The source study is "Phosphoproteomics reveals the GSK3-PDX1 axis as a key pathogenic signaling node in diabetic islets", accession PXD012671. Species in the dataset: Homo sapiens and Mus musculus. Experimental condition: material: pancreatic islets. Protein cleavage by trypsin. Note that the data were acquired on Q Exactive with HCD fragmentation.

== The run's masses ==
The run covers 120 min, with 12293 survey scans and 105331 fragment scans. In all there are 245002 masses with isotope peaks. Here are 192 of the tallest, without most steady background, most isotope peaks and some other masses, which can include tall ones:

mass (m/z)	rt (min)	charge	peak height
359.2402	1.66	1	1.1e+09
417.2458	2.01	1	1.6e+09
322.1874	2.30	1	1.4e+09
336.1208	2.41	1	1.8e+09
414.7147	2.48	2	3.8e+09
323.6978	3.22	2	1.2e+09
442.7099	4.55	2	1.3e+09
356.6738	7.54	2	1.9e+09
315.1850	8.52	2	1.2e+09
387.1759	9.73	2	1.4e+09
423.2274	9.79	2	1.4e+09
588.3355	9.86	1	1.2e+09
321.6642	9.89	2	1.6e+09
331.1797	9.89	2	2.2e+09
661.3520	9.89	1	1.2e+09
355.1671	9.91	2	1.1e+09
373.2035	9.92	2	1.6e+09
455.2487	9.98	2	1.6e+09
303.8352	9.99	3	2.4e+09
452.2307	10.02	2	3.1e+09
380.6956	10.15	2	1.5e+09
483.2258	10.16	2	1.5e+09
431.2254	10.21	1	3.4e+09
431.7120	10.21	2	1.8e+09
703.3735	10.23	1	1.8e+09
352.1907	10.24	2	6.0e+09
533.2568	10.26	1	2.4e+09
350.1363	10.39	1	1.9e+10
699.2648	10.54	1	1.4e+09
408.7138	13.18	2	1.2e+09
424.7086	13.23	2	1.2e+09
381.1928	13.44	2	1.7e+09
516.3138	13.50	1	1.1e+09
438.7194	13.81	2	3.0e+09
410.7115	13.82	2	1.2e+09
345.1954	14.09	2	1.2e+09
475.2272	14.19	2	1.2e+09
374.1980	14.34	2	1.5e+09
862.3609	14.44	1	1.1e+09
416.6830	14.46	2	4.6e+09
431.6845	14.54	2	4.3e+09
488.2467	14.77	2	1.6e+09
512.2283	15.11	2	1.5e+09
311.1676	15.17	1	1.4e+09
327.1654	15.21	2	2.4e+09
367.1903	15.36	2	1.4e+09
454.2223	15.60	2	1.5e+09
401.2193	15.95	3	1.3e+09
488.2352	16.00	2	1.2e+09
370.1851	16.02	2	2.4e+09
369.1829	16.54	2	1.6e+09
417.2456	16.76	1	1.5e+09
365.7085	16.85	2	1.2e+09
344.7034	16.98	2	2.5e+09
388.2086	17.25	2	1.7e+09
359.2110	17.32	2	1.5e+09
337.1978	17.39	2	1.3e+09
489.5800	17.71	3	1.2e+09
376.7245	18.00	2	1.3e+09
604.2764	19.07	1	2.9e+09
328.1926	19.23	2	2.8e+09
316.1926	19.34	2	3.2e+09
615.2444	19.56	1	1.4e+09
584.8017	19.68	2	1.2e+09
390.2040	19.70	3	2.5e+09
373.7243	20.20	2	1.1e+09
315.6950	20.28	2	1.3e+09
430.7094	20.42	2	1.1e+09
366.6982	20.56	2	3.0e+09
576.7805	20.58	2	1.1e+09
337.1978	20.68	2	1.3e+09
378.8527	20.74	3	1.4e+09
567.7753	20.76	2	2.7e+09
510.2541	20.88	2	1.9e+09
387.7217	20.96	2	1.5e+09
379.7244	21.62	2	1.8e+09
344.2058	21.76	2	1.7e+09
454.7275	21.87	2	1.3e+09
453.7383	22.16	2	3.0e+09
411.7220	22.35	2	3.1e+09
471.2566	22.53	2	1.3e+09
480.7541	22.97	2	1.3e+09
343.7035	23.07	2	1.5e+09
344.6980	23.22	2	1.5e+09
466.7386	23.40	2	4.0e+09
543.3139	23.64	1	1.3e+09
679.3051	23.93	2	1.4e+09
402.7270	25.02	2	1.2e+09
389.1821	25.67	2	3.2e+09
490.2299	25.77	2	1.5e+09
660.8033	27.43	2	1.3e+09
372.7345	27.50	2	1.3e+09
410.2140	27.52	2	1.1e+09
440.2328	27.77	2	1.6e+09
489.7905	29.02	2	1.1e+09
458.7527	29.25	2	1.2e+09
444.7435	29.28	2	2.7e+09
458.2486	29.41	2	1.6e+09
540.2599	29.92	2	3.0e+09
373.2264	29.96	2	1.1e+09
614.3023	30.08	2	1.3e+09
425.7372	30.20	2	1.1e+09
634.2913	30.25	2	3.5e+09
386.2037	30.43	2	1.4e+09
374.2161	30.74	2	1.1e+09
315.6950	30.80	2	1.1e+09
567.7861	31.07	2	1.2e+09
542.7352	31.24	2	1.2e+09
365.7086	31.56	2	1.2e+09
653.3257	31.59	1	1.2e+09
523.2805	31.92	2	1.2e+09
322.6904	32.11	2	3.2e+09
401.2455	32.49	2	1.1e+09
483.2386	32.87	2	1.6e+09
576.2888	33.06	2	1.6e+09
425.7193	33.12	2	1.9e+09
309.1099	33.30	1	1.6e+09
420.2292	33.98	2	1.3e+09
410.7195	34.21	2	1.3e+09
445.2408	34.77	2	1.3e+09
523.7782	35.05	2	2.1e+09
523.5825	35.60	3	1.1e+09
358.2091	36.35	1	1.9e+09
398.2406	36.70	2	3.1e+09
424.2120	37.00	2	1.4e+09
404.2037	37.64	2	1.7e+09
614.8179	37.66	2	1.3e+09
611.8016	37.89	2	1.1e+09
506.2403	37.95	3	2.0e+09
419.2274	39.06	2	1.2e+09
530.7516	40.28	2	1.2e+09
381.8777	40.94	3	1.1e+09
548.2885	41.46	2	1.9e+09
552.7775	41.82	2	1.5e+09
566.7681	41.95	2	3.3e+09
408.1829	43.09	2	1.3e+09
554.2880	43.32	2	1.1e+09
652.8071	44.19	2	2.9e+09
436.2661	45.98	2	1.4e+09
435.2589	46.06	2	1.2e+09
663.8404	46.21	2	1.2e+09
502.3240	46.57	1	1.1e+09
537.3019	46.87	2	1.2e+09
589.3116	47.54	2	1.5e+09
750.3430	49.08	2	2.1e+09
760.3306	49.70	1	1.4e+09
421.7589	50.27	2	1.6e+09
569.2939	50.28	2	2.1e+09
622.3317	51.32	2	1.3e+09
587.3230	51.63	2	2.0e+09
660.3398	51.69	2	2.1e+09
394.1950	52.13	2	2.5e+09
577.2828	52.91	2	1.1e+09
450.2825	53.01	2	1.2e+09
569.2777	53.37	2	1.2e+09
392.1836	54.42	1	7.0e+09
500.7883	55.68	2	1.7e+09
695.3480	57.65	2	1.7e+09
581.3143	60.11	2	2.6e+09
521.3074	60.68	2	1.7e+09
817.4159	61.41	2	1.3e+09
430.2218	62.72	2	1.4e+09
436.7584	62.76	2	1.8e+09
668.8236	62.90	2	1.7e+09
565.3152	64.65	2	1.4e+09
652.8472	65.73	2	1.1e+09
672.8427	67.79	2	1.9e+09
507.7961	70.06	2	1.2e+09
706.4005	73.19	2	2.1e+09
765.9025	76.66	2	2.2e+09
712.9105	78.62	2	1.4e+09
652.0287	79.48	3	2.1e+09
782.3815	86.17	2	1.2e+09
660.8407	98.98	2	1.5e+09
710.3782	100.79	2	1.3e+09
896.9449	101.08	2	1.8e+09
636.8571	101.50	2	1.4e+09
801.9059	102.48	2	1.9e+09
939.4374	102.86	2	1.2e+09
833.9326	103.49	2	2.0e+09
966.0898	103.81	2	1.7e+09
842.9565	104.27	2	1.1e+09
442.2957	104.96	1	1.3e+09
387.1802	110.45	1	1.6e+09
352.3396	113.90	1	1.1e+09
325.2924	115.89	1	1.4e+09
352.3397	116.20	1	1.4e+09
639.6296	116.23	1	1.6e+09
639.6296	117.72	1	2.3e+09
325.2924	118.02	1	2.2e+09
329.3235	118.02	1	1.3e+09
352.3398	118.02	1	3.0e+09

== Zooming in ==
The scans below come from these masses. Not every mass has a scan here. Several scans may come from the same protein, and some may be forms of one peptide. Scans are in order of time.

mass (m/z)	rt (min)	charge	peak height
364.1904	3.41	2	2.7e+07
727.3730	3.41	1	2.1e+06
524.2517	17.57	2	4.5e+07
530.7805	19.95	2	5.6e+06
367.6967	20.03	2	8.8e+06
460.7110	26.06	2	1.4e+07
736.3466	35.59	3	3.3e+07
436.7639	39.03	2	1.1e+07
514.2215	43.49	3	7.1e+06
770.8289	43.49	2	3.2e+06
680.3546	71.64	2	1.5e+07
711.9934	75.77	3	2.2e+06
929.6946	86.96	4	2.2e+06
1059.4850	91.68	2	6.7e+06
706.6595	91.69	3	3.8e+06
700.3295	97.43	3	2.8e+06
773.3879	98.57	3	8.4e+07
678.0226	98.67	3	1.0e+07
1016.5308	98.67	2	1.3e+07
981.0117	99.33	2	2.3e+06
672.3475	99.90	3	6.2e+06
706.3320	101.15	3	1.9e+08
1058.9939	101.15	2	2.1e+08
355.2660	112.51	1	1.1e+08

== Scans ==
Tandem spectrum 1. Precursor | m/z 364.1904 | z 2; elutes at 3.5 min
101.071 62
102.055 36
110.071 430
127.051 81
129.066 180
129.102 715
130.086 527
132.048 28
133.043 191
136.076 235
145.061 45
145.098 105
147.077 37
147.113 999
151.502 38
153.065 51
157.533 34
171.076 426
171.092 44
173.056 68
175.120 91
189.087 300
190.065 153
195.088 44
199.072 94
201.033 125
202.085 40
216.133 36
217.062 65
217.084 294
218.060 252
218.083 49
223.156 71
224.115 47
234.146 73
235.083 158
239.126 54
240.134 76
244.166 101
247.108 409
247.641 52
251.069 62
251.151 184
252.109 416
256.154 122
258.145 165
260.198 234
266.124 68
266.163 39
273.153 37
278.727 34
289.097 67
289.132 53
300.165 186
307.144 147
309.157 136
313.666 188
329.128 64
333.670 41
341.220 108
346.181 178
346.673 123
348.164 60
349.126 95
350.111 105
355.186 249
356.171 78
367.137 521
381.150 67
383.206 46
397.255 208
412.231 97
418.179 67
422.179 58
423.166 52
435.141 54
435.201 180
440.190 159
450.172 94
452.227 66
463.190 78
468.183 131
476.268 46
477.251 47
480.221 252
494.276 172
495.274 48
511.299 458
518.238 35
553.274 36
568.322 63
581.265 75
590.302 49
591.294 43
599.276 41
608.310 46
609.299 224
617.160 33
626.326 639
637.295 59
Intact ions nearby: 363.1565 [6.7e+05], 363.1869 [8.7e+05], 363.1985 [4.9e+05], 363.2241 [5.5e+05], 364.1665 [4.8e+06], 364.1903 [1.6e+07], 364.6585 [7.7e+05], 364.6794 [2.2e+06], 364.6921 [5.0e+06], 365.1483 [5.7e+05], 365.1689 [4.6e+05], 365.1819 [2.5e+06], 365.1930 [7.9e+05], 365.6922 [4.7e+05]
Plausible peptides:
#1 HGGEISK (0.85)
#2 anything else (0.15)
Peak assignments: {"102.055": "Imm-E", "110.071": "Imm-H", "129.102": "y1-H2O", "130.086": "y1-NH3", "147.113": "y1", "195.088": "b2", "216.133": "y2-H2O", "224.115": "a3", "234.146": "y2", "252.109": "b3", "258.145": "y5-H2O 2+", "355.186": "parent-H2O 2+", "381.150": "b4", "476.268": "y4", "553.274": "a6", "581.265": "b6"}

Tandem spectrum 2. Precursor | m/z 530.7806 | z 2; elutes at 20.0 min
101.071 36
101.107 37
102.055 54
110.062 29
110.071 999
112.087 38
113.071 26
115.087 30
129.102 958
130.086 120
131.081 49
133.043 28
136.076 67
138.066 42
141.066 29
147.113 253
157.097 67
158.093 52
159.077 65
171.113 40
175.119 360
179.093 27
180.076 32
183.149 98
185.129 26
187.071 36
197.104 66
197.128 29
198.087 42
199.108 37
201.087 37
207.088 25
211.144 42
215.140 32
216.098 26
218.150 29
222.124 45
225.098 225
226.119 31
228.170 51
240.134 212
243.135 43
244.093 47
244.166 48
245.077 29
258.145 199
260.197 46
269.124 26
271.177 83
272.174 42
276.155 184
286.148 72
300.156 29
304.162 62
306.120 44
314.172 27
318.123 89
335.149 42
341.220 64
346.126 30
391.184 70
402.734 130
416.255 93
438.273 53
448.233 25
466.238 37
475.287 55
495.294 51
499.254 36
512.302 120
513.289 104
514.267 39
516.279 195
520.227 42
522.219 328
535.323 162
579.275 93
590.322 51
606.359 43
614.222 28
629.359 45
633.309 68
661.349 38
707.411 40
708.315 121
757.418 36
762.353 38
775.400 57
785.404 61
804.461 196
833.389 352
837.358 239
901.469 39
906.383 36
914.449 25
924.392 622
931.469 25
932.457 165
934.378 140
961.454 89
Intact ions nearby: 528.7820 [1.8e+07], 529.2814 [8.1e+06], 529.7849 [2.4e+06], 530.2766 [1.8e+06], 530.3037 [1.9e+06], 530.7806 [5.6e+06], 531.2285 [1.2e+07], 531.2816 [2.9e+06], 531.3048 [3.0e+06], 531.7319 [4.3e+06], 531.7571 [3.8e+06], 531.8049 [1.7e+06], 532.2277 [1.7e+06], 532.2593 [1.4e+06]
Plausible peptides:
#1 KVAELEDEK (0.99)
Peak assignments: {"101.107": "a1", "102.055": "Imm-E", "129.102": "y1-H2O", "130.086": "y1-NH3", "147.113": "y1", "211.144": "b2-NH3", "228.170": "b2", "258.145": "y2-H2O", "276.155": "y2", "391.184": "y3", "520.227": "y4", "633.309": "y5", "762.353": "y6", "785.404": "b7", "833.389": "y7", "914.449": "b8", "932.457": "y8"}
Another precursor seems to contribute: VGENADSQIK (2+, m/z 530.77): b2 157.097, y2 260.197, y4 475.287, y6 661.349, y7 775.400, y9 961.454

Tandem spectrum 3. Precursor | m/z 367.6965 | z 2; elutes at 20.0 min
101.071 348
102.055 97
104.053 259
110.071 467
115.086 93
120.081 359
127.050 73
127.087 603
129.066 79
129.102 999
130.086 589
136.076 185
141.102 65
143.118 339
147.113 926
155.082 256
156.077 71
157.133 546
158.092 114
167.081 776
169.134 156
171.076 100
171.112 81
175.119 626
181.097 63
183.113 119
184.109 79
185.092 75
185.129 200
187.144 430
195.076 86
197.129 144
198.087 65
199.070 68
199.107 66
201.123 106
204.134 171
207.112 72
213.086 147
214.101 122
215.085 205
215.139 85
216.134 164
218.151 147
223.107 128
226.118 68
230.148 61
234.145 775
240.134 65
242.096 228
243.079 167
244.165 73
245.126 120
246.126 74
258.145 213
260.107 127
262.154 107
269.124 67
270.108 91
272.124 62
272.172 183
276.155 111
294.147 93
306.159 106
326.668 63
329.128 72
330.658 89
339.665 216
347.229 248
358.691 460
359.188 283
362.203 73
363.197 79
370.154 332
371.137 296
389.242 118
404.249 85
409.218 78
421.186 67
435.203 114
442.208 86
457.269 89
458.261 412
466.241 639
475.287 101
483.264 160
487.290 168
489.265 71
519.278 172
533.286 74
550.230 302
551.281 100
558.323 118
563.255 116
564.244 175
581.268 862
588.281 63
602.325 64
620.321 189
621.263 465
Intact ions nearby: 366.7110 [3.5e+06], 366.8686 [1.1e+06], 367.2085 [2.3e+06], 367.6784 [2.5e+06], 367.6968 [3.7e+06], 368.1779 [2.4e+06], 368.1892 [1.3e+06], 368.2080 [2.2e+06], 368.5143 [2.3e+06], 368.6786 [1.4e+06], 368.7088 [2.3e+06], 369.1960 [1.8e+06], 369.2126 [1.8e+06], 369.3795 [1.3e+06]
Plausible peptides:
#1 QMLGASK (0.90)
Peak assignments: {"101.071": "a1", "104.053": "Imm-M", "129.102": "y1-H2O", "130.086": "y1-NH3", "147.113": "y1", "216.134": "y2-H2O", "234.145": "y2", "242.096": "b2-H2O", "243.079": "b2-NH3", "260.107": "b2", "358.691": "parent-H2O 2+", "359.188": "parent-NH3 2+", "362.203": "y4", "458.261": "y5-NH3", "475.287": "y5", "588.281": "b6"}

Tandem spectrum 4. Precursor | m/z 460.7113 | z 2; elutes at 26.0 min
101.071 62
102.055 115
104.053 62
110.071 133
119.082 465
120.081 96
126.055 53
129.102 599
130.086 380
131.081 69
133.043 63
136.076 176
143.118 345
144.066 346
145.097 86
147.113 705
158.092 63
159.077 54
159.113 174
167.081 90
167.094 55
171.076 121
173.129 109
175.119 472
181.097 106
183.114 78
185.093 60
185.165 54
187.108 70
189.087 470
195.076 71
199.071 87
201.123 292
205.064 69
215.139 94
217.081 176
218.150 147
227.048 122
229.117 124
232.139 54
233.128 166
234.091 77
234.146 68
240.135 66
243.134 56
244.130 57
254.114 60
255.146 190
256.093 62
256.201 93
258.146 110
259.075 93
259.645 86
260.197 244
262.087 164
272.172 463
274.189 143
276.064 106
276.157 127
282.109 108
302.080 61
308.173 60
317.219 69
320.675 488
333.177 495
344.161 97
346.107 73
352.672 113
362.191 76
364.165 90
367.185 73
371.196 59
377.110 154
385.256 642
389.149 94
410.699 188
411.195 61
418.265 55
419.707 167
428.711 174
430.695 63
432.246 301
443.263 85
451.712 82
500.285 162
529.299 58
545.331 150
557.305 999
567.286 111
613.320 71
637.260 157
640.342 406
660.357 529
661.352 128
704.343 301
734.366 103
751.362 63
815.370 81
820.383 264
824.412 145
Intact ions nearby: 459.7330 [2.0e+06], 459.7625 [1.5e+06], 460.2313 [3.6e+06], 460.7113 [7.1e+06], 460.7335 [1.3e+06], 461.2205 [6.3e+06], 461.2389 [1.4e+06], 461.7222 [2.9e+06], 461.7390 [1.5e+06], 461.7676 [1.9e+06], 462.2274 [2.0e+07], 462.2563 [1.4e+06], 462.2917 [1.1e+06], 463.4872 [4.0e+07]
Plausible peptides:
#1 DTM[Oxidation]GDLPR (0.99)
Peak assignments: {"104.053": "Imm-M", "158.092": "y1-NH3", "175.119": "y1", "189.087": "a2", "199.071": "b2-H2O", "217.081": "b2", "255.146": "y2-NH3", "272.172": "y2", "320.675": "y6-CH4SO 2+", "344.161": "y6-NH3 2+", "346.107": "b3-H2O", "352.672": "y6 2+", "385.256": "y3", "428.711": "parent-CH4SO 2+", "500.285": "y4", "557.305": "y5", "640.342": "y6-CH4SO", "704.343": "y6"}

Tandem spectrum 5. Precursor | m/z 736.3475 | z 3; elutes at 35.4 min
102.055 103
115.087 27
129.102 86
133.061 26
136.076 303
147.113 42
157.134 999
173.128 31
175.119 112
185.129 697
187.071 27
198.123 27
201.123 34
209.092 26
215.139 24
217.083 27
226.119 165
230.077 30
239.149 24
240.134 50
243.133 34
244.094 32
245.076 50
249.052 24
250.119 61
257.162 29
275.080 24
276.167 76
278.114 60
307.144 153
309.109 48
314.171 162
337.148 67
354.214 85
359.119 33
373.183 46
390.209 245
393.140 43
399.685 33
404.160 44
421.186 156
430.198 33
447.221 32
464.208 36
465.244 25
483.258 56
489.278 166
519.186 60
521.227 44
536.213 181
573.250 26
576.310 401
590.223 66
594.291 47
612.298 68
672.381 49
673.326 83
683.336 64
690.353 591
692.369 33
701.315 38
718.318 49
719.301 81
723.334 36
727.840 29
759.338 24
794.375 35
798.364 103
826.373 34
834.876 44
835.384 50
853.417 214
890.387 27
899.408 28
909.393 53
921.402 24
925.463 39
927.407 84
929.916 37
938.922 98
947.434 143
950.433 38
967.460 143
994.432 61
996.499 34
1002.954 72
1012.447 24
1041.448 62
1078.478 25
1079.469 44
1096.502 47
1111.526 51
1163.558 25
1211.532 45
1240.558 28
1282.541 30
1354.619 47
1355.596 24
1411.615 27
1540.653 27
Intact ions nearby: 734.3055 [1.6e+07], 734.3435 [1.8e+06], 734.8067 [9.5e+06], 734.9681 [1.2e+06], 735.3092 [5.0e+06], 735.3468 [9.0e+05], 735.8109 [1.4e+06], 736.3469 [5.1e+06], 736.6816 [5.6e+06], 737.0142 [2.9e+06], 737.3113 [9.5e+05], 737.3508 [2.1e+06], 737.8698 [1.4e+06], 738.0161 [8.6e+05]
Plausible peptides:
#1 AIEPQKEEADENYNSVNTR (0.99)
Peak assignments: {"102.055": "Imm-E", "136.076": "Imm-Y", "157.134": "a2", "175.119": "y1", "185.129": "b2", "187.071": "int. AD", "198.123": "int. PQ-CO", "215.139": "int. IE-CO", "217.083": "int. DE-CO", "226.119": "int. PQ", "243.133": "int. IE", "244.094": "int. EN", "245.076": "int. DE", "250.119": "int. NY-CO", "257.162": "int. QK", "276.167": "y2", "278.114": "int. NY", "314.171": "b3", "354.214": "int. PQK", "359.119": "int. DEN", "373.183": "y3-NH3", "390.209": "y3", "483.258": "int. EPQK", "489.278": "y4", "576.310": "y5", "612.298": "int. PQKEE", "673.326": "y6-NH3", "683.336": "int. PQKEEA", "690.353": "y6", "759.338": "b13 2+", "834.876": "y14 2+", "835.384": "y14 2+ isotope", "853.417": "y7", "890.387": "y15-NH3 2+", "925.463": "b8", "938.922": "y16-NH3 2+", "947.434": "y16 2+", "950.433": "y8-NH3", "967.460": "y8", "996.499": "b9", "1002.954": "y17-H2O 2+", "1079.469": "y9-NH3", "1096.502": "y9", "1111.526": "b10", "1211.532": "y10", "1354.619": "b12", "1411.615": "y12", "1540.653": "y13"}

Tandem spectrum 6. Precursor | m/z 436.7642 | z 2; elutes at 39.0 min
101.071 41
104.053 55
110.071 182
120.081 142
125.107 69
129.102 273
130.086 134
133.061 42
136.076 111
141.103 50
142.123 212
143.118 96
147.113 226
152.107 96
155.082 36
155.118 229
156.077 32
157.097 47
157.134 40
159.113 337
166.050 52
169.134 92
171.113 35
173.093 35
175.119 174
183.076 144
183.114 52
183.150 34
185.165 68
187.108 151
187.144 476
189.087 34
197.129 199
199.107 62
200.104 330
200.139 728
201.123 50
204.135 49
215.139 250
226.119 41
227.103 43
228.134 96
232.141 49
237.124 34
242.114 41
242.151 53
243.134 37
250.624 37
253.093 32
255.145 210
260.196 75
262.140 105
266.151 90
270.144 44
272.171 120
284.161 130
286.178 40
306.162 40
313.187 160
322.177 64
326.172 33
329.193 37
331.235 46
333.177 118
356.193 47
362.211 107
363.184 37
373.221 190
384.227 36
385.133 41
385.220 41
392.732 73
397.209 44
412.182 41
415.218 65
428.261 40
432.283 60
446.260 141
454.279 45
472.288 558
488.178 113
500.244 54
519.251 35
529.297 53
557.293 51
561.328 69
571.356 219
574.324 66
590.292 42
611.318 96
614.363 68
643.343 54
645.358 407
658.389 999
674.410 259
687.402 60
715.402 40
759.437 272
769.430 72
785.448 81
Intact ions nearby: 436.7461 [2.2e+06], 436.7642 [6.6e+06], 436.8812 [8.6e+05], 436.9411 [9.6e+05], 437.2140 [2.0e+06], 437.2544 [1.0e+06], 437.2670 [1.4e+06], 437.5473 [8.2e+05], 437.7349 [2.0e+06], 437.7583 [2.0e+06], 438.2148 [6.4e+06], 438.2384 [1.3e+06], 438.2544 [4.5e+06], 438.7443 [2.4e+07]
Plausible peptides:
#1 LTSVVTPR (0.90)
Peak assignments: {"175.119": "y1", "187.144": "a2", "197.129": "b2-H2O", "215.139": "b2", "228.134": "y4-NH3 2+", "255.145": "y2-NH3", "272.171": "y2", "284.161": "b3-H2O", "286.178": "int. SVV", "356.193": "y3-NH3", "373.221": "y3", "454.279": "y4-H2O", "472.288": "y4", "571.356": "y5", "658.389": "y6", "759.437": "y7"}

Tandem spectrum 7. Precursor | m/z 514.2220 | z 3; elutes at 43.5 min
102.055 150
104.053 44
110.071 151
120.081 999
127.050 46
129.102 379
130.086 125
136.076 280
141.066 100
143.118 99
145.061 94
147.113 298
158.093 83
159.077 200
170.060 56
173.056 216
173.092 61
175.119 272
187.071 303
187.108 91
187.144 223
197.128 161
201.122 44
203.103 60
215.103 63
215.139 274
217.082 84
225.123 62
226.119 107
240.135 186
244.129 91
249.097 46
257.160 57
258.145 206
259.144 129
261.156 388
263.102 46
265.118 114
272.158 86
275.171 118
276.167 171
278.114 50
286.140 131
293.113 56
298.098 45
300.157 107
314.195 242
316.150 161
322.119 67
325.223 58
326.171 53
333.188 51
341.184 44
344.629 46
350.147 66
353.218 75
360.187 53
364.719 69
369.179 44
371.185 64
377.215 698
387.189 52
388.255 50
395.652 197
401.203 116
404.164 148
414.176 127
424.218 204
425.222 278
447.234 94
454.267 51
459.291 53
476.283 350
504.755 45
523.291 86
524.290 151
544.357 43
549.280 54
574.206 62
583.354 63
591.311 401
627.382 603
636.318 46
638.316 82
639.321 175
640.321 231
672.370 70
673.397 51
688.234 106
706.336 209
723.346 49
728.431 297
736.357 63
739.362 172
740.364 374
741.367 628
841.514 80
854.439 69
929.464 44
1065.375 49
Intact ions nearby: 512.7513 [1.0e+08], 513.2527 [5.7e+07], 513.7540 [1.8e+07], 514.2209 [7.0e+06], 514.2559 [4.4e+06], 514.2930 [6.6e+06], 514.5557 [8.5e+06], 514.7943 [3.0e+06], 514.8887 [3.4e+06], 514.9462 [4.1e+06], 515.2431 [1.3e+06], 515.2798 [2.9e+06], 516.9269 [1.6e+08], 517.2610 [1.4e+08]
Against scan 5, this peptide measures about 666.38 Da lighter. Shared peaks include that scan's y1 and y2. Shifted by that mass: scan 5's b12 to 688.234 (b6 here).
Plausible peptides:
#1 EEADENYNSVNTR (0.90)
Peak assignments: {"102.055": "a1", "136.076": "Imm-Y", "158.093": "y1-NH3", "175.119": "y1", "259.144": "y2-NH3", "276.167": "y2", "574.206": "b5", "688.234": "b6"}
Another precursor seems to contribute: DGLTDVYNK (2+, m/z 512.75): y1 147.113, b2 173.056, y2 261.156, b3 286.140, b4 387.189, y3 424.218, y4 523.291, y5 638.316, y6 739.362

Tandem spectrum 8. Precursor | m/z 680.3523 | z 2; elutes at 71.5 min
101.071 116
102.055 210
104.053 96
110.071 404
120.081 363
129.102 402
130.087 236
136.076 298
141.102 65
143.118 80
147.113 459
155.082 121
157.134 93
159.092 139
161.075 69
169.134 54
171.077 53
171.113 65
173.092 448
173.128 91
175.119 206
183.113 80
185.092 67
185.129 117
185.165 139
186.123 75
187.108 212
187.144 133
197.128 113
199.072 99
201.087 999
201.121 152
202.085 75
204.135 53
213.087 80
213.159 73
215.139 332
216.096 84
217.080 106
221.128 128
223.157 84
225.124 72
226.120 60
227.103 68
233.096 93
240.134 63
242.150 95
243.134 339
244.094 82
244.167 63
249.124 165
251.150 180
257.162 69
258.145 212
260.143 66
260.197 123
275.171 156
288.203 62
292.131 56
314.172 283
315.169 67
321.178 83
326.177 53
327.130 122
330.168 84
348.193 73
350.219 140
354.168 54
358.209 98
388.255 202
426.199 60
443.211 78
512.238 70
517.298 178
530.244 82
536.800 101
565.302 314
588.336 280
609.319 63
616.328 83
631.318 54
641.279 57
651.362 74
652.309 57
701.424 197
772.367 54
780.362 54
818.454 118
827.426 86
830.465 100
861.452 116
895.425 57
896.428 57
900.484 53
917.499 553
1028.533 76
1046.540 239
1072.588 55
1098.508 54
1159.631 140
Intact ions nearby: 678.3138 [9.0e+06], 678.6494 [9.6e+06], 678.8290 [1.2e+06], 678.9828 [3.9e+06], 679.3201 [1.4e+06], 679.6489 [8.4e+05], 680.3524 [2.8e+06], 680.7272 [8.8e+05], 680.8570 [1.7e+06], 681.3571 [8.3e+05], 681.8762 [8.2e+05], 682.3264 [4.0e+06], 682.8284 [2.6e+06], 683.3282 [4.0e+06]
Plausible peptides:
#1 AELESEIAELQK (0.99)
Peak assignments: {"101.071": "Imm-Q", "102.055": "Imm-E", "129.102": "y1-H2O", "130.087": "y1-NH3", "147.113": "y1", "173.092": "a2", "201.087": "b2", "257.162": "y2-H2O", "258.145": "y2-NH3", "275.171": "y2", "314.172": "b3", "330.168": "int. LES", "388.255": "y3", "443.211": "b4", "512.238": "b5-H2O", "517.298": "y4", "530.244": "b5", "588.336": "y5", "641.279": "b6-H2O", "701.424": "y6", "772.367": "b7", "830.465": "y7", "917.499": "y8", "1028.533": "y9-H2O", "1046.540": "y9", "1159.631": "y10"}

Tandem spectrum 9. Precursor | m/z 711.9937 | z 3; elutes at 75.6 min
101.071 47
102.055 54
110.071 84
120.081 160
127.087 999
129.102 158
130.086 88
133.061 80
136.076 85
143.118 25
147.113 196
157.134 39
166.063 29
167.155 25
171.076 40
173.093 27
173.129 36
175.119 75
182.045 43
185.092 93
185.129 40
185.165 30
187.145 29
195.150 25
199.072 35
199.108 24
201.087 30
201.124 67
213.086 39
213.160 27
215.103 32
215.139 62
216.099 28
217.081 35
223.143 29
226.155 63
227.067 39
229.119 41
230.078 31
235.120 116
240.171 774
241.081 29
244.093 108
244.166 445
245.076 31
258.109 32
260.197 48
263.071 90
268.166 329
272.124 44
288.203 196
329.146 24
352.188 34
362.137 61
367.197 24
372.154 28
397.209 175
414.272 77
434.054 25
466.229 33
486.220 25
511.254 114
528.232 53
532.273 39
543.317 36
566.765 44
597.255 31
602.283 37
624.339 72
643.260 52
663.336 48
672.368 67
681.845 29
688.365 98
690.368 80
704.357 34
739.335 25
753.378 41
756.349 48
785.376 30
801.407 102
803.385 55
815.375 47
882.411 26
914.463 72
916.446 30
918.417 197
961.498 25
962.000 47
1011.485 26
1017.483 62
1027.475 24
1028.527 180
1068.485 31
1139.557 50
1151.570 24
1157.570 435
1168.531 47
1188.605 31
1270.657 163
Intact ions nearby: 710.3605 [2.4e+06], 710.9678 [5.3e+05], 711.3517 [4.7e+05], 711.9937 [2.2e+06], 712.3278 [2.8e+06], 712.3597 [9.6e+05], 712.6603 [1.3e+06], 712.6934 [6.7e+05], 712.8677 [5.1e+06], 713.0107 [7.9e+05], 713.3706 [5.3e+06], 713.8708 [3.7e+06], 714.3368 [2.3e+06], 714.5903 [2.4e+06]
Plausible peptides:
#1 DQQEAALVDM[Oxidation]VN[Deamidated]DGVEDLR (0.90)
Peak assignments: {"101.071": "Imm-Q", "102.055": "Imm-E", "175.119": "y1", "216.099": "a2", "227.067": "b2-NH3", "244.093": "b2", "288.203": "y2", "372.154": "b3", "532.273": "y4", "643.260": "b6", "688.365": "y6", "739.335": "b7-NH3", "756.349": "b7", "785.376": "y7-H2O", "803.385": "y7", "918.417": "y8", "1017.483": "y9"}

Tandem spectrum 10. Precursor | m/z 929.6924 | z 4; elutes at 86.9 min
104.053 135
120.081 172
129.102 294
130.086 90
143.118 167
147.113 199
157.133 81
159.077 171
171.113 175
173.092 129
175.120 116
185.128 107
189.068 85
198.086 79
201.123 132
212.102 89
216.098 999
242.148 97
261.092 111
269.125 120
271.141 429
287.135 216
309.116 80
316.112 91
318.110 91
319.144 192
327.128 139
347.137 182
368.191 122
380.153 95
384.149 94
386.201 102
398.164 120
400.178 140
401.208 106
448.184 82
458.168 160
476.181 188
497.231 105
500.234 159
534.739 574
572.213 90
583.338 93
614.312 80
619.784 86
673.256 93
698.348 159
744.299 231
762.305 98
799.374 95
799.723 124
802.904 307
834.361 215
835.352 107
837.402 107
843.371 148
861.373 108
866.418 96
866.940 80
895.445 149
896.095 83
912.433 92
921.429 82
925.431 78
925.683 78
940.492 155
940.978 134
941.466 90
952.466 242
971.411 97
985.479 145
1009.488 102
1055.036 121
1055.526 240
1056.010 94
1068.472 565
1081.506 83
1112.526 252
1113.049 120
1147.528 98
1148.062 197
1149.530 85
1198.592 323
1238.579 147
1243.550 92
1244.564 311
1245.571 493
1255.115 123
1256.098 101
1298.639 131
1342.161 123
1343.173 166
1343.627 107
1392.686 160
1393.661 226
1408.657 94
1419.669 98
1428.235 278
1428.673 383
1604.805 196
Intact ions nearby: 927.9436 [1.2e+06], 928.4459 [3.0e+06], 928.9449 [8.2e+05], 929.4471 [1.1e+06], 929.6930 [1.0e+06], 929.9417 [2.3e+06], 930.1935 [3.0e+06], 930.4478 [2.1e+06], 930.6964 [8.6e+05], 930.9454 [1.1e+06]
Plausible peptides:
#1 TGGMEGGTAVATSSLTADNDFKPVGIGLPHSENNQDK (0.99)
Peak assignments: {"104.053": "Imm-M", "120.081": "Imm-F", "129.102": "y1-H2O", "130.086": "y1-NH3", "143.118": "int. AV-CO", "147.113": "y1", "159.077": "b2", "171.113": "int. AV", "173.092": "int. TA", "189.068": "int. GM", "198.086": "b3-H2O", "201.123": "int. SL", "216.098": "b3", "242.148": "int. AVA", "261.092": "int. ME", "287.135": "int. GGTA", "318.110": "int. GME", "319.144": "a4", "347.137": "b4", "448.184": "a5", "458.168": "b5-H2O", "476.181": "b5", "534.739": "y9 2+", "572.213": "b7-H2O", "619.784": "y11 2+", "673.256": "b8-H2O", "744.299": "b9-H2O", "762.305": "b9", "799.374": "y22 3+", "802.904": "y15 2+", "834.361": "y7", "843.371": "b10-H2O", "861.373": "b10", "866.940": "y16 2+", "925.431": "parent-NH3 4+", "925.683": "parent-NH3 4+ isotope", "940.492": "y17 2+", "952.466": "y27 3+", "971.411": "y8", "985.479": "y28 3+", "1055.036": "y19 2+", "1068.472": "y9", "1112.526": "y20 2+", "1148.062": "y21 2+", "1198.592": "y22 2+", "1238.579": "y11", "1255.115": "y23 2+", "1298.639": "y24 2+", "1342.161": "y25 2+", "1392.686": "y26 2+", "1408.657": "y13", "1419.669": "y27-NH3 2+", "1604.805": "y15"}

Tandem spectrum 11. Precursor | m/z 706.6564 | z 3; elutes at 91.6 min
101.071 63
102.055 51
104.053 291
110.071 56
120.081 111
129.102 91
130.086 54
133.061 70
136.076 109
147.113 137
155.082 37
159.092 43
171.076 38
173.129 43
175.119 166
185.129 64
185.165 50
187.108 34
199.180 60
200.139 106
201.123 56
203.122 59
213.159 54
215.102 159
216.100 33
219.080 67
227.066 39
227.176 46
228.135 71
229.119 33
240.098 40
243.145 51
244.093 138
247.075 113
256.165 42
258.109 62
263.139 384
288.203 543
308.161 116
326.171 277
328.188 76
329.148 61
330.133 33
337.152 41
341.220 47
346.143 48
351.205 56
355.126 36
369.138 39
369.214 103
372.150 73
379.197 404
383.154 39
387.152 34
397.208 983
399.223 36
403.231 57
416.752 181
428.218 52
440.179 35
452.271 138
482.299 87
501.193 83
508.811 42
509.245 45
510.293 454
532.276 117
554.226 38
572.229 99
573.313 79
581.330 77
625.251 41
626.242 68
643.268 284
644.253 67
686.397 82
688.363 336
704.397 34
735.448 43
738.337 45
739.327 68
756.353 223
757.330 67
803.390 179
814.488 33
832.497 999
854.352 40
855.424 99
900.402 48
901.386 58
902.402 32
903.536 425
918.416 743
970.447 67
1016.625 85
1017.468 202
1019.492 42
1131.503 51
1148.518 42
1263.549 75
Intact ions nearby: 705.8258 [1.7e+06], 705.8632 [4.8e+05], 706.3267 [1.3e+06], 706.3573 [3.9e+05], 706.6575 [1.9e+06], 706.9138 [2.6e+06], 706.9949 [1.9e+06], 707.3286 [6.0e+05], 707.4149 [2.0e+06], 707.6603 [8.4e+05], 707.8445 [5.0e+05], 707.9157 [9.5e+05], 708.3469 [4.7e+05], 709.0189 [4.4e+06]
Compared with scan 9, this peptide measures about 16.01 Da lighter. Shared peaks include scan 9's b6, b7, y1, y2, y4, y6, y7 and y8.
Plausible peptides:
#1 DQQEAALVDMVN[Deamidated]DGVEDLR (0.90)
Peak assignments: {"101.071": "Imm-Q", "102.055": "Imm-E", "104.053": "Imm-M", "175.119": "y1", "216.100": "a2", "227.066": "b2-NH3", "244.093": "b2", "256.165": "int. AAL", "288.203": "y2", "328.188": "int. LVD", "329.148": "int. QEA", "346.143": "int. VDM", "355.126": "b3-NH3", "372.150": "b3", "387.152": "int. VN[Deamidated]DG", "399.223": "int. ALVD", "403.231": "y3", "501.193": "b4", "509.245": "y9 2+", "532.276": "y4", "554.226": "b5-H2O", "572.229": "b5", "625.251": "b6-H2O", "626.242": "b6-NH3", "643.268": "b6", "688.363": "y6", "738.337": "b7-H2O", "739.327": "b7-NH3", "756.353": "b7", "803.390": "y7", "855.424": "b8", "900.402": "y8-H2O", "901.386": "y8-NH3", "918.416": "y8", "970.447": "b9", "1131.503": "y10-NH3", "1148.518": "y10", "1263.549": "y11"}

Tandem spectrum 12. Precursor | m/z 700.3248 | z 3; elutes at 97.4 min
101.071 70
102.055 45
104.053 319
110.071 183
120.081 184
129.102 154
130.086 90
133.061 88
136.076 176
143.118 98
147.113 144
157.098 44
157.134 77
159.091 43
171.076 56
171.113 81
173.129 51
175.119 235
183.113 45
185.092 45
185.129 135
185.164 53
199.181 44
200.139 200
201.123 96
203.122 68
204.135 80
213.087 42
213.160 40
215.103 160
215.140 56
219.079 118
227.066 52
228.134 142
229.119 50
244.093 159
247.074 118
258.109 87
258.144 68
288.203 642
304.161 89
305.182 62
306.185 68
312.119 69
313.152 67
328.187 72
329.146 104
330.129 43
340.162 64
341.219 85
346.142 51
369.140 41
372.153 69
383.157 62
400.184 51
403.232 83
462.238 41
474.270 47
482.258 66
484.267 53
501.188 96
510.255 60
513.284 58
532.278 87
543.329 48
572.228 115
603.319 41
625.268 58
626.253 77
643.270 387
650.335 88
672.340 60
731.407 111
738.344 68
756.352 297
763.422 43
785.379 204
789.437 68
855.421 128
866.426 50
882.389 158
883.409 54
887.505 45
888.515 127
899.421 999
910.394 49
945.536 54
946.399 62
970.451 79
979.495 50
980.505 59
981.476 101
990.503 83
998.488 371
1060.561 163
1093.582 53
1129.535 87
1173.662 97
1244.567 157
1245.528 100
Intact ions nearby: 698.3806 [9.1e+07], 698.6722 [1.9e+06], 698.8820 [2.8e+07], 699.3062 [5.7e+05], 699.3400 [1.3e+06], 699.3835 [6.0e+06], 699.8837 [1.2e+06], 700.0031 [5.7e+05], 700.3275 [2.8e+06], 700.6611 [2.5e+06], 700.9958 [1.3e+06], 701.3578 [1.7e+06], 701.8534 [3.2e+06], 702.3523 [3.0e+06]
Against scan 11, the neutral mass is about 18.99 Da lighter. Shared peaks include that scan's b6, b7, b8, b9, y1, y2, y3 and y4. Moved by the same mass: that scan's y8 to 899.421, y10 to 1129.535, y11 to 1244.567.
Plausible peptides:
#1 DQQEAALVDMVND[Dehydrated]GVEDLR (0.80)
#2 anything else (0.20)
Peak assignments: {"101.071": "Imm-Q", "102.055": "Imm-E", "104.053": "Imm-M", "129.102": "int. GV-CO", "157.098": "int. GV", "157.134": "int. AL-CO", "175.119": "y1", "185.129": "int. AL", "185.164": "int. LV-CO", "201.123": "int. VE-CO", "213.160": "int. LV", "215.103": "int. VD", "219.079": "int. DM-CO", "227.066": "b2-NH3", "229.119": "int. VE", "244.093": "b2", "247.074": "int. DM", "258.109": "int. QE", "288.203": "y2", "328.187": "int. LVD", "329.146": "int. QEA", "346.142": "int. VDM", "372.153": "b3", "383.157": "int. D[Dehydrated]GVE", "400.184": "int. QEAA", "403.232": "y3", "501.188": "b4", "532.278": "y4", "572.228": "b5", "643.270": "b6", "738.344": "b7-H2O", "756.352": "b7", "785.379": "y7", "855.421": "b8", "882.389": "y8-NH3", "899.421": "y8", "970.451": "b9", "981.476": "y9-NH3", "998.488": "y9", "1129.535": "y10", "1244.567": "y11"}

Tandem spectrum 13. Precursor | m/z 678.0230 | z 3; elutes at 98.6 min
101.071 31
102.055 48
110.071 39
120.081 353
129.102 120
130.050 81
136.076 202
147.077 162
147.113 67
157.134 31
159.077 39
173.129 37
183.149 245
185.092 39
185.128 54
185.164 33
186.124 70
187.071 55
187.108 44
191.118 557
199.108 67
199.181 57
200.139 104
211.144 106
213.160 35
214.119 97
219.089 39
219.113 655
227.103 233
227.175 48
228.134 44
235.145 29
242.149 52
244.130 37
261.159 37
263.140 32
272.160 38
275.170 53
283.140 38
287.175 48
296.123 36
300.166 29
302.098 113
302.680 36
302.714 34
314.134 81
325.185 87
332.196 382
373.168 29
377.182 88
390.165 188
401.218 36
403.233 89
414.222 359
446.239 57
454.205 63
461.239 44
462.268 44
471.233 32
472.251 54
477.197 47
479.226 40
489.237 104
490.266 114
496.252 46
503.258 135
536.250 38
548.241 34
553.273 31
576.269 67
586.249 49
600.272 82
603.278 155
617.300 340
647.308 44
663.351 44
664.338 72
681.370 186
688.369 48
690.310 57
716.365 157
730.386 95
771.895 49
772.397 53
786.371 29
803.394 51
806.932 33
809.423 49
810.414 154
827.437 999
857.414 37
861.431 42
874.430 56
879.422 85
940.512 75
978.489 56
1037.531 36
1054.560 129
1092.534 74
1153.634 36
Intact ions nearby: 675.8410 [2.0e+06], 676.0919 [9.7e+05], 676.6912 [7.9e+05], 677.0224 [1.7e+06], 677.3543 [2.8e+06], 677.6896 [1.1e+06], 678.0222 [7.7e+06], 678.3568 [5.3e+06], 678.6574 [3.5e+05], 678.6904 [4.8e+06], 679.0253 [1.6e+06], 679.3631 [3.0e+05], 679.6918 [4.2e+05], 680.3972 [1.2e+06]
Plausible peptides:
#1 AFLASPEYVNLPINGNGKQ (0.99)
Peak assignments: {"101.071": "Imm-Q", "102.055": "Imm-E", "120.081": "Imm-F", "130.050": "y1-NH3", "136.076": "Imm-Y", "147.077": "y1", "157.134": "int. LA-CO", "159.077": "int. AS", "183.149": "int. LP-CO", "185.092": "int. SP", "185.128": "int. LA", "186.124": "int. GK", "191.118": "a2", "199.108": "int. PE-CO", "200.139": "int. NL-CO", "211.144": "int. LP", "214.119": "int. VN", "219.113": "b2", "227.103": "int. PE", "228.134": "int. NL", "235.145": "int. YV-CO", "261.159": "int. FL", "263.140": "int. YV", "272.160": "int. LAS", "275.170": "y2", "296.123": "int. SPE-H2O", "300.166": "int. NGK", "314.134": "int. SPE", "325.185": "int. NLP", "332.196": "b3", "377.182": "int. YVN", "390.165": "int. PEY", "403.233": "b4", "414.222": "y8 2+", "446.239": "y4", "462.268": "a5", "472.251": "b5-H2O", "477.197": "int. SPEY", "489.237": "int. PEYV", "490.266": "b5", "496.252": "int. PINGN", "503.258": "y5", "553.273": "int. PINGNG", "600.272": "y6-NH3", "603.278": "int. PEYVN", "617.300": "y6", "688.369": "a7", "716.365": "b7", "730.386": "y7", "771.895": "y14 2+", "772.397": "y14 2+ isotope", "810.414": "y8-NH3", "827.437": "y8", "879.422": "b8", "940.512": "y9", "978.489": "b9", "1037.531": "y10-NH3", "1054.560": "y10", "1092.534": "b10", "1153.634": "y11"}

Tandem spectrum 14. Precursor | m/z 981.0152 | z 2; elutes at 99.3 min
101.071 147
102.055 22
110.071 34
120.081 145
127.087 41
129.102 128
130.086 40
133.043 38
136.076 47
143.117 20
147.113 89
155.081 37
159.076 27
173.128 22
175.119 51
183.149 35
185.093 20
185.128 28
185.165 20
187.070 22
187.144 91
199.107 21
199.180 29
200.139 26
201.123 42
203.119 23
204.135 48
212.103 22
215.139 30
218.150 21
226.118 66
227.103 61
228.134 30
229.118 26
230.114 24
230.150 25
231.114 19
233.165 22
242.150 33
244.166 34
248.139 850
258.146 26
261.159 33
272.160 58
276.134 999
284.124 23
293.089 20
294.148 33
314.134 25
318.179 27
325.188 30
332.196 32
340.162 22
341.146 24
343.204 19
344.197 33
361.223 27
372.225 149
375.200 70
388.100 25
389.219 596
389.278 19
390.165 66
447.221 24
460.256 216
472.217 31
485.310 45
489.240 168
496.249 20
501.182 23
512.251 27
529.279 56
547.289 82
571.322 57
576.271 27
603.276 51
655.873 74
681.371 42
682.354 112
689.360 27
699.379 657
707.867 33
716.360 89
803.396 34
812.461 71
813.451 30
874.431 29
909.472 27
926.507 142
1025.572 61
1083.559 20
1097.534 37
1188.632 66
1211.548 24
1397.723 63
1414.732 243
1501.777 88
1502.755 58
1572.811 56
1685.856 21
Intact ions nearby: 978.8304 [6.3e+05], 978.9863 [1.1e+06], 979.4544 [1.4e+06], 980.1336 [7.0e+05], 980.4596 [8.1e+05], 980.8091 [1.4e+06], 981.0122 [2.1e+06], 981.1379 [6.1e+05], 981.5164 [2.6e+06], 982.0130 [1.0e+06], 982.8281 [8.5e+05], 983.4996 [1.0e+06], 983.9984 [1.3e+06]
Plausible peptides:
#1 [Carbamidomethyl]-AFLASPEYVNLPINGNGK (0.75)
#2 anything else (0.25)
Peak assignments: {"101.071": "a1", "102.055": "Imm-E", "120.081": "Imm-F", "129.102": "y1-H2O", "130.086": "y1-NH3", "136.076": "Imm-Y", "147.113": "y1", "159.076": "int. AS", "185.093": "int. SP", "185.128": "int. LA", "199.107": "int. PE-CO", "200.139": "int. NL-CO", "204.135": "y2", "227.103": "int. PE", "228.134": "int. NL", "233.165": "int. FL-CO", "248.139": "a2", "261.159": "int. FL", "272.160": "int. LAS", "276.134": "b2", "314.134": "int. SPE", "318.179": "y3", "325.188": "int. NLP", "332.196": "int. FLA", "361.223": "a3", "375.200": "y4", "389.219": "b3", "390.165": "int. PEY", "460.256": "b4", "472.217": "y5-NH3", "489.240": "y5", "496.249": "int. PINGN", "529.279": "b5-H2O", "547.289": "b5", "603.276": "int. PEYVN", "682.354": "y7-NH3", "699.379": "y7", "707.867": "y13 2+", "716.360": "int. PEYVNL", "812.461": "y8", "909.472": "y9-NH3", "926.507": "y9", "1025.572": "y10", "1188.632": "y11", "1397.723": "y13-NH3", "1414.732": "y13", "1501.777": "y14", "1572.811": "y15"}

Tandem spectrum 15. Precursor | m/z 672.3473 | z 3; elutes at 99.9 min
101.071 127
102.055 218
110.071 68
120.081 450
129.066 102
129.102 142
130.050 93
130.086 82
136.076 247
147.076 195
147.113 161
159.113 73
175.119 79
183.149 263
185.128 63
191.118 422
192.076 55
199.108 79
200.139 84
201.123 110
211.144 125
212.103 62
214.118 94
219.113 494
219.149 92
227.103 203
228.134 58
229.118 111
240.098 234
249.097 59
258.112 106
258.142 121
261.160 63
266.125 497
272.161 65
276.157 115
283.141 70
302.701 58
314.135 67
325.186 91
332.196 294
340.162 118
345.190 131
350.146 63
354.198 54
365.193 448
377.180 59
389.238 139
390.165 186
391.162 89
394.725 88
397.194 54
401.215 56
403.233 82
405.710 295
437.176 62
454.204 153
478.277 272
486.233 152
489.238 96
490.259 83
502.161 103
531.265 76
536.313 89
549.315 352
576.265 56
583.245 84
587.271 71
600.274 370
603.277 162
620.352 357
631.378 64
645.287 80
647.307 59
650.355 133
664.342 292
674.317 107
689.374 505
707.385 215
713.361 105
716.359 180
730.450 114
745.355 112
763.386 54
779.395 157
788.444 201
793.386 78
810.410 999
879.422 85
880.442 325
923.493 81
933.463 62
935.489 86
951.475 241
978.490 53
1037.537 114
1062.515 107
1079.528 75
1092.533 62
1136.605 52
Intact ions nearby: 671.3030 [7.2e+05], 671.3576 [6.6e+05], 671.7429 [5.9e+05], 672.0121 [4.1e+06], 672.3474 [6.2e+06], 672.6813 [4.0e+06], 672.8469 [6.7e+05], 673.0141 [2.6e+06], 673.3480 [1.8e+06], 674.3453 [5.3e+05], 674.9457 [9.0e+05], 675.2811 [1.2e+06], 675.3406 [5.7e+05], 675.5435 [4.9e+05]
Compared with scan 13, the neutral mass is about 17.03 Da lighter. Recurring here: that scan's b3, b4, b5, b7, b8, b9, b10 and y1. Shifted by that mass, divided by the ion's charge: scan 13's y5 to 486.233, y6 to 600.274, y7 to 713.361, y8 to 810.410, y8 2+ to 405.710.
Plausible peptides:
#1 AFLASPEYVNLPINGN[Ammonia-loss]GKQ (0.60)
#2 AFLASPEYVNLPIN[Ammonia-loss]GNGKQ (0.05)
#3 anything else (0.35)
Same sequence; the site is what is uncertain.
Peak assignments for the first candidate: {"101.071": "Imm-Q", "102.055": "Imm-E", "120.081": "Imm-F", "129.066": "y1-H2O", "130.050": "y1-NH3", "136.076": "Imm-Y", "147.076": "y1", "191.118": "a2", "219.113": "b2", "258.142": "y2-NH3", "272.161": "int. LAS", "283.141": "int. N[Ammonia-loss]GK", "314.135": "int. SPE", "325.186": "int. NLP", "332.196": "b3", "340.162": "int. GN[Ammonia-loss]GK", "377.180": "int. YVN", "390.165": "int. PEY", "397.194": "y8-NH3 2+", "403.233": "b4", "405.710": "y8 2+", "486.233": "y5", "489.238": "int. PEYV", "490.259": "b5", "583.245": "y6-NH3", "600.274": "y6", "603.277": "int. PEYVN", "713.361": "y7", "716.359": "b7", "763.386": "y14 2+", "793.386": "y8-NH3", "810.410": "y8", "879.422": "b8", "923.493": "y9", "978.490": "b9", "1037.537": "y10", "1092.533": "b10", "1136.605": "y11"}

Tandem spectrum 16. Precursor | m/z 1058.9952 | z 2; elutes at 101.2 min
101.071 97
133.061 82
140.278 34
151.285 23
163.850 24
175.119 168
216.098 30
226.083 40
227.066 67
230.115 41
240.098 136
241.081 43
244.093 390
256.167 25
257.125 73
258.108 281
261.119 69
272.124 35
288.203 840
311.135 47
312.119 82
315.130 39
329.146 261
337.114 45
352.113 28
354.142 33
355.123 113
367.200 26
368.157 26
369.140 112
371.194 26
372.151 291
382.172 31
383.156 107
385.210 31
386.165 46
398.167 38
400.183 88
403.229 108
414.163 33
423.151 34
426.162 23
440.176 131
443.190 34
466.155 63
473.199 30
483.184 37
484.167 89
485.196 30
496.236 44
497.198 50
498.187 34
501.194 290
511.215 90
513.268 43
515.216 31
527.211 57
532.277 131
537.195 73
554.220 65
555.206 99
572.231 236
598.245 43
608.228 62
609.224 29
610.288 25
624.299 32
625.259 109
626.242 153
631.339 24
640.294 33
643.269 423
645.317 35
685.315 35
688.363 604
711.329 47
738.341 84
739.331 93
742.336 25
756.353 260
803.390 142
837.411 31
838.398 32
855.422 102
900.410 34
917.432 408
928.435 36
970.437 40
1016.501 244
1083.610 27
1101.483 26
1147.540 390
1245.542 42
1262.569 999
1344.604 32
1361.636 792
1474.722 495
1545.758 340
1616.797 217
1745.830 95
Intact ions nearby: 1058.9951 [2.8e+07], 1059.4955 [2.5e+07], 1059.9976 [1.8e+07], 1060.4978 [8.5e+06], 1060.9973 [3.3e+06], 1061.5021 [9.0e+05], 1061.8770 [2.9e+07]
Against scan 11, this peptide measures about 0.97 Da lighter. Recurring here: scan 11's b7, b8, y1, y2, y3, y4, y6 and y7. Shifted by that mass: scan 11's y8 to 917.432, y10 to 1147.540, y11 to 1262.569.
Plausible peptides:
#1 DQQEAALVDMVNDGVEDLR (0.99)
Peak assignments: {"101.071": "Imm-Q", "175.119": "y1", "216.098": "a2", "226.083": "b2-H2O", "227.066": "b2-NH3", "230.115": "int. QE-CO", "240.098": "int. QE-H2O", "244.093": "b2", "256.167": "int. AAL", "257.125": "int. QQ", "258.108": "int. QE", "272.124": "int. EAA", "288.203": "y2", "311.135": "int. QEA-H2O", "329.146": "int. QEA", "354.142": "b3-H2O", "355.123": "b3-NH3", "368.157": "int. QQE-H2O", "372.151": "b3", "385.210": "int. EAAL", "386.165": "int. QQE", "400.183": "int. QEAA", "403.229": "y3", "473.199": "a4", "483.184": "b4-H2O", "484.167": "b4-NH3", "501.194": "b4", "532.277": "y4", "554.220": "b5-H2O", "555.206": "b5-NH3", "572.231": "b5", "625.259": "b6-H2O", "626.242": "b6-NH3", "631.339": "y5", "643.269": "b6", "688.363": "y6", "738.341": "b7-H2O", "739.331": "b7-NH3", "756.353": "b7", "803.390": "y7", "837.411": "b8-H2O", "838.398": "b8-NH3", "855.422": "b8", "900.410": "y8-NH3", "917.432": "y8", "1016.501": "y9", "1101.483": "b10", "1147.540": "y10", "1245.542": "y11-NH3", "1262.569": "y11", "1344.604": "y12-NH3", "1361.636": "y12", "1474.722": "y13", "1545.758": "y14", "1616.797": "y15", "1745.830": "y16"}

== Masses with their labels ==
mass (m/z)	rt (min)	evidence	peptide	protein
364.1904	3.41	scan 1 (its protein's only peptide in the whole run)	HGGEISK	PAN2 (rests on one peptide)
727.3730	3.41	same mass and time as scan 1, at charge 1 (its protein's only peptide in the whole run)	HGGEISK	PAN2 (rests on one peptide)
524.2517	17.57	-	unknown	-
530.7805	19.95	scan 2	KVAELEDEK	NPTX2
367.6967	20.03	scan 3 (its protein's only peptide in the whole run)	QMLGASK	Bicc1 (rests on one peptide)
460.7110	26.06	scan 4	DTM[Oxidation]GDLPR	NPTX2
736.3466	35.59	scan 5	AIEPQKEEADENYNSVNTR	STX4
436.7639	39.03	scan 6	LTSVVTPR	-
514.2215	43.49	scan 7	EEADENYNSVNTR	STX4
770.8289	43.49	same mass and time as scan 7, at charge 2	EEADENYNSVNTR	STX4
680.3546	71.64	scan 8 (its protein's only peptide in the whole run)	AELESEIAELQK	FOSB (rests on one peptide)
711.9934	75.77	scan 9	DQQEAALVDM[Oxidation]VN[Deamidated]DGVEDLR	GSTP1
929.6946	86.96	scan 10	TGGMEGGTAVATSSLTADNDFKPVGIGLPHSENNQDK	YLPM1
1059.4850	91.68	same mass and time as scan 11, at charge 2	DQQEAALVDMVN[Deamidated]DGVEDLR	GSTP1
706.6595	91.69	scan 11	DQQEAALVDMVN[Deamidated]DGVEDLR	GSTP1
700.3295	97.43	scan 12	DQQEAALVDMVND[Dehydrated]GVEDLR (uncertain)	GSTP1, if the peptide is right
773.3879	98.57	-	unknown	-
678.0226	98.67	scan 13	AFLASPEYVNLPINGNGKQ	GSTP1
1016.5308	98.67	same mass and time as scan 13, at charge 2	AFLASPEYVNLPINGNGKQ	GSTP1
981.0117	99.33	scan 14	[Carbamidomethyl]-AFLASPEYVNLPINGNGK (uncertain)	GSTP1, if the peptide is right
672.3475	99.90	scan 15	AFLASPEYVNLPINGN[Ammonia-loss]GKQ (uncertain)	GSTP1, if the peptide is right
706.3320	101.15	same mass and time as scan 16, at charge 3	DQQEAALVDMVNDGVEDLR	GSTP1
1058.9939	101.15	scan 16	DQQEAALVDMVNDGVEDLR	GSTP1
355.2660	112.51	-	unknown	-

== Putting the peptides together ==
- Scans 2 and 4: 2 peptides of Neuronal pentraxin-2 (NPTX2, P47972). These scans cover residues 111-118 and 176-184 of its 431 residues.
- Scans 5 and 7: 2 peptides of Syntaxin-4 (STX4, Q12846). These scans cover residues 103-121 of its 297 residues.
- Scans 9, 11, 13 and 16: 2 peptides of Glutathione S-transferase P (GSTP1, P09211). These scans cover residues 83-101 and 192-210 of its 210 residues. Scans 12, 14 and 15 may belong here too.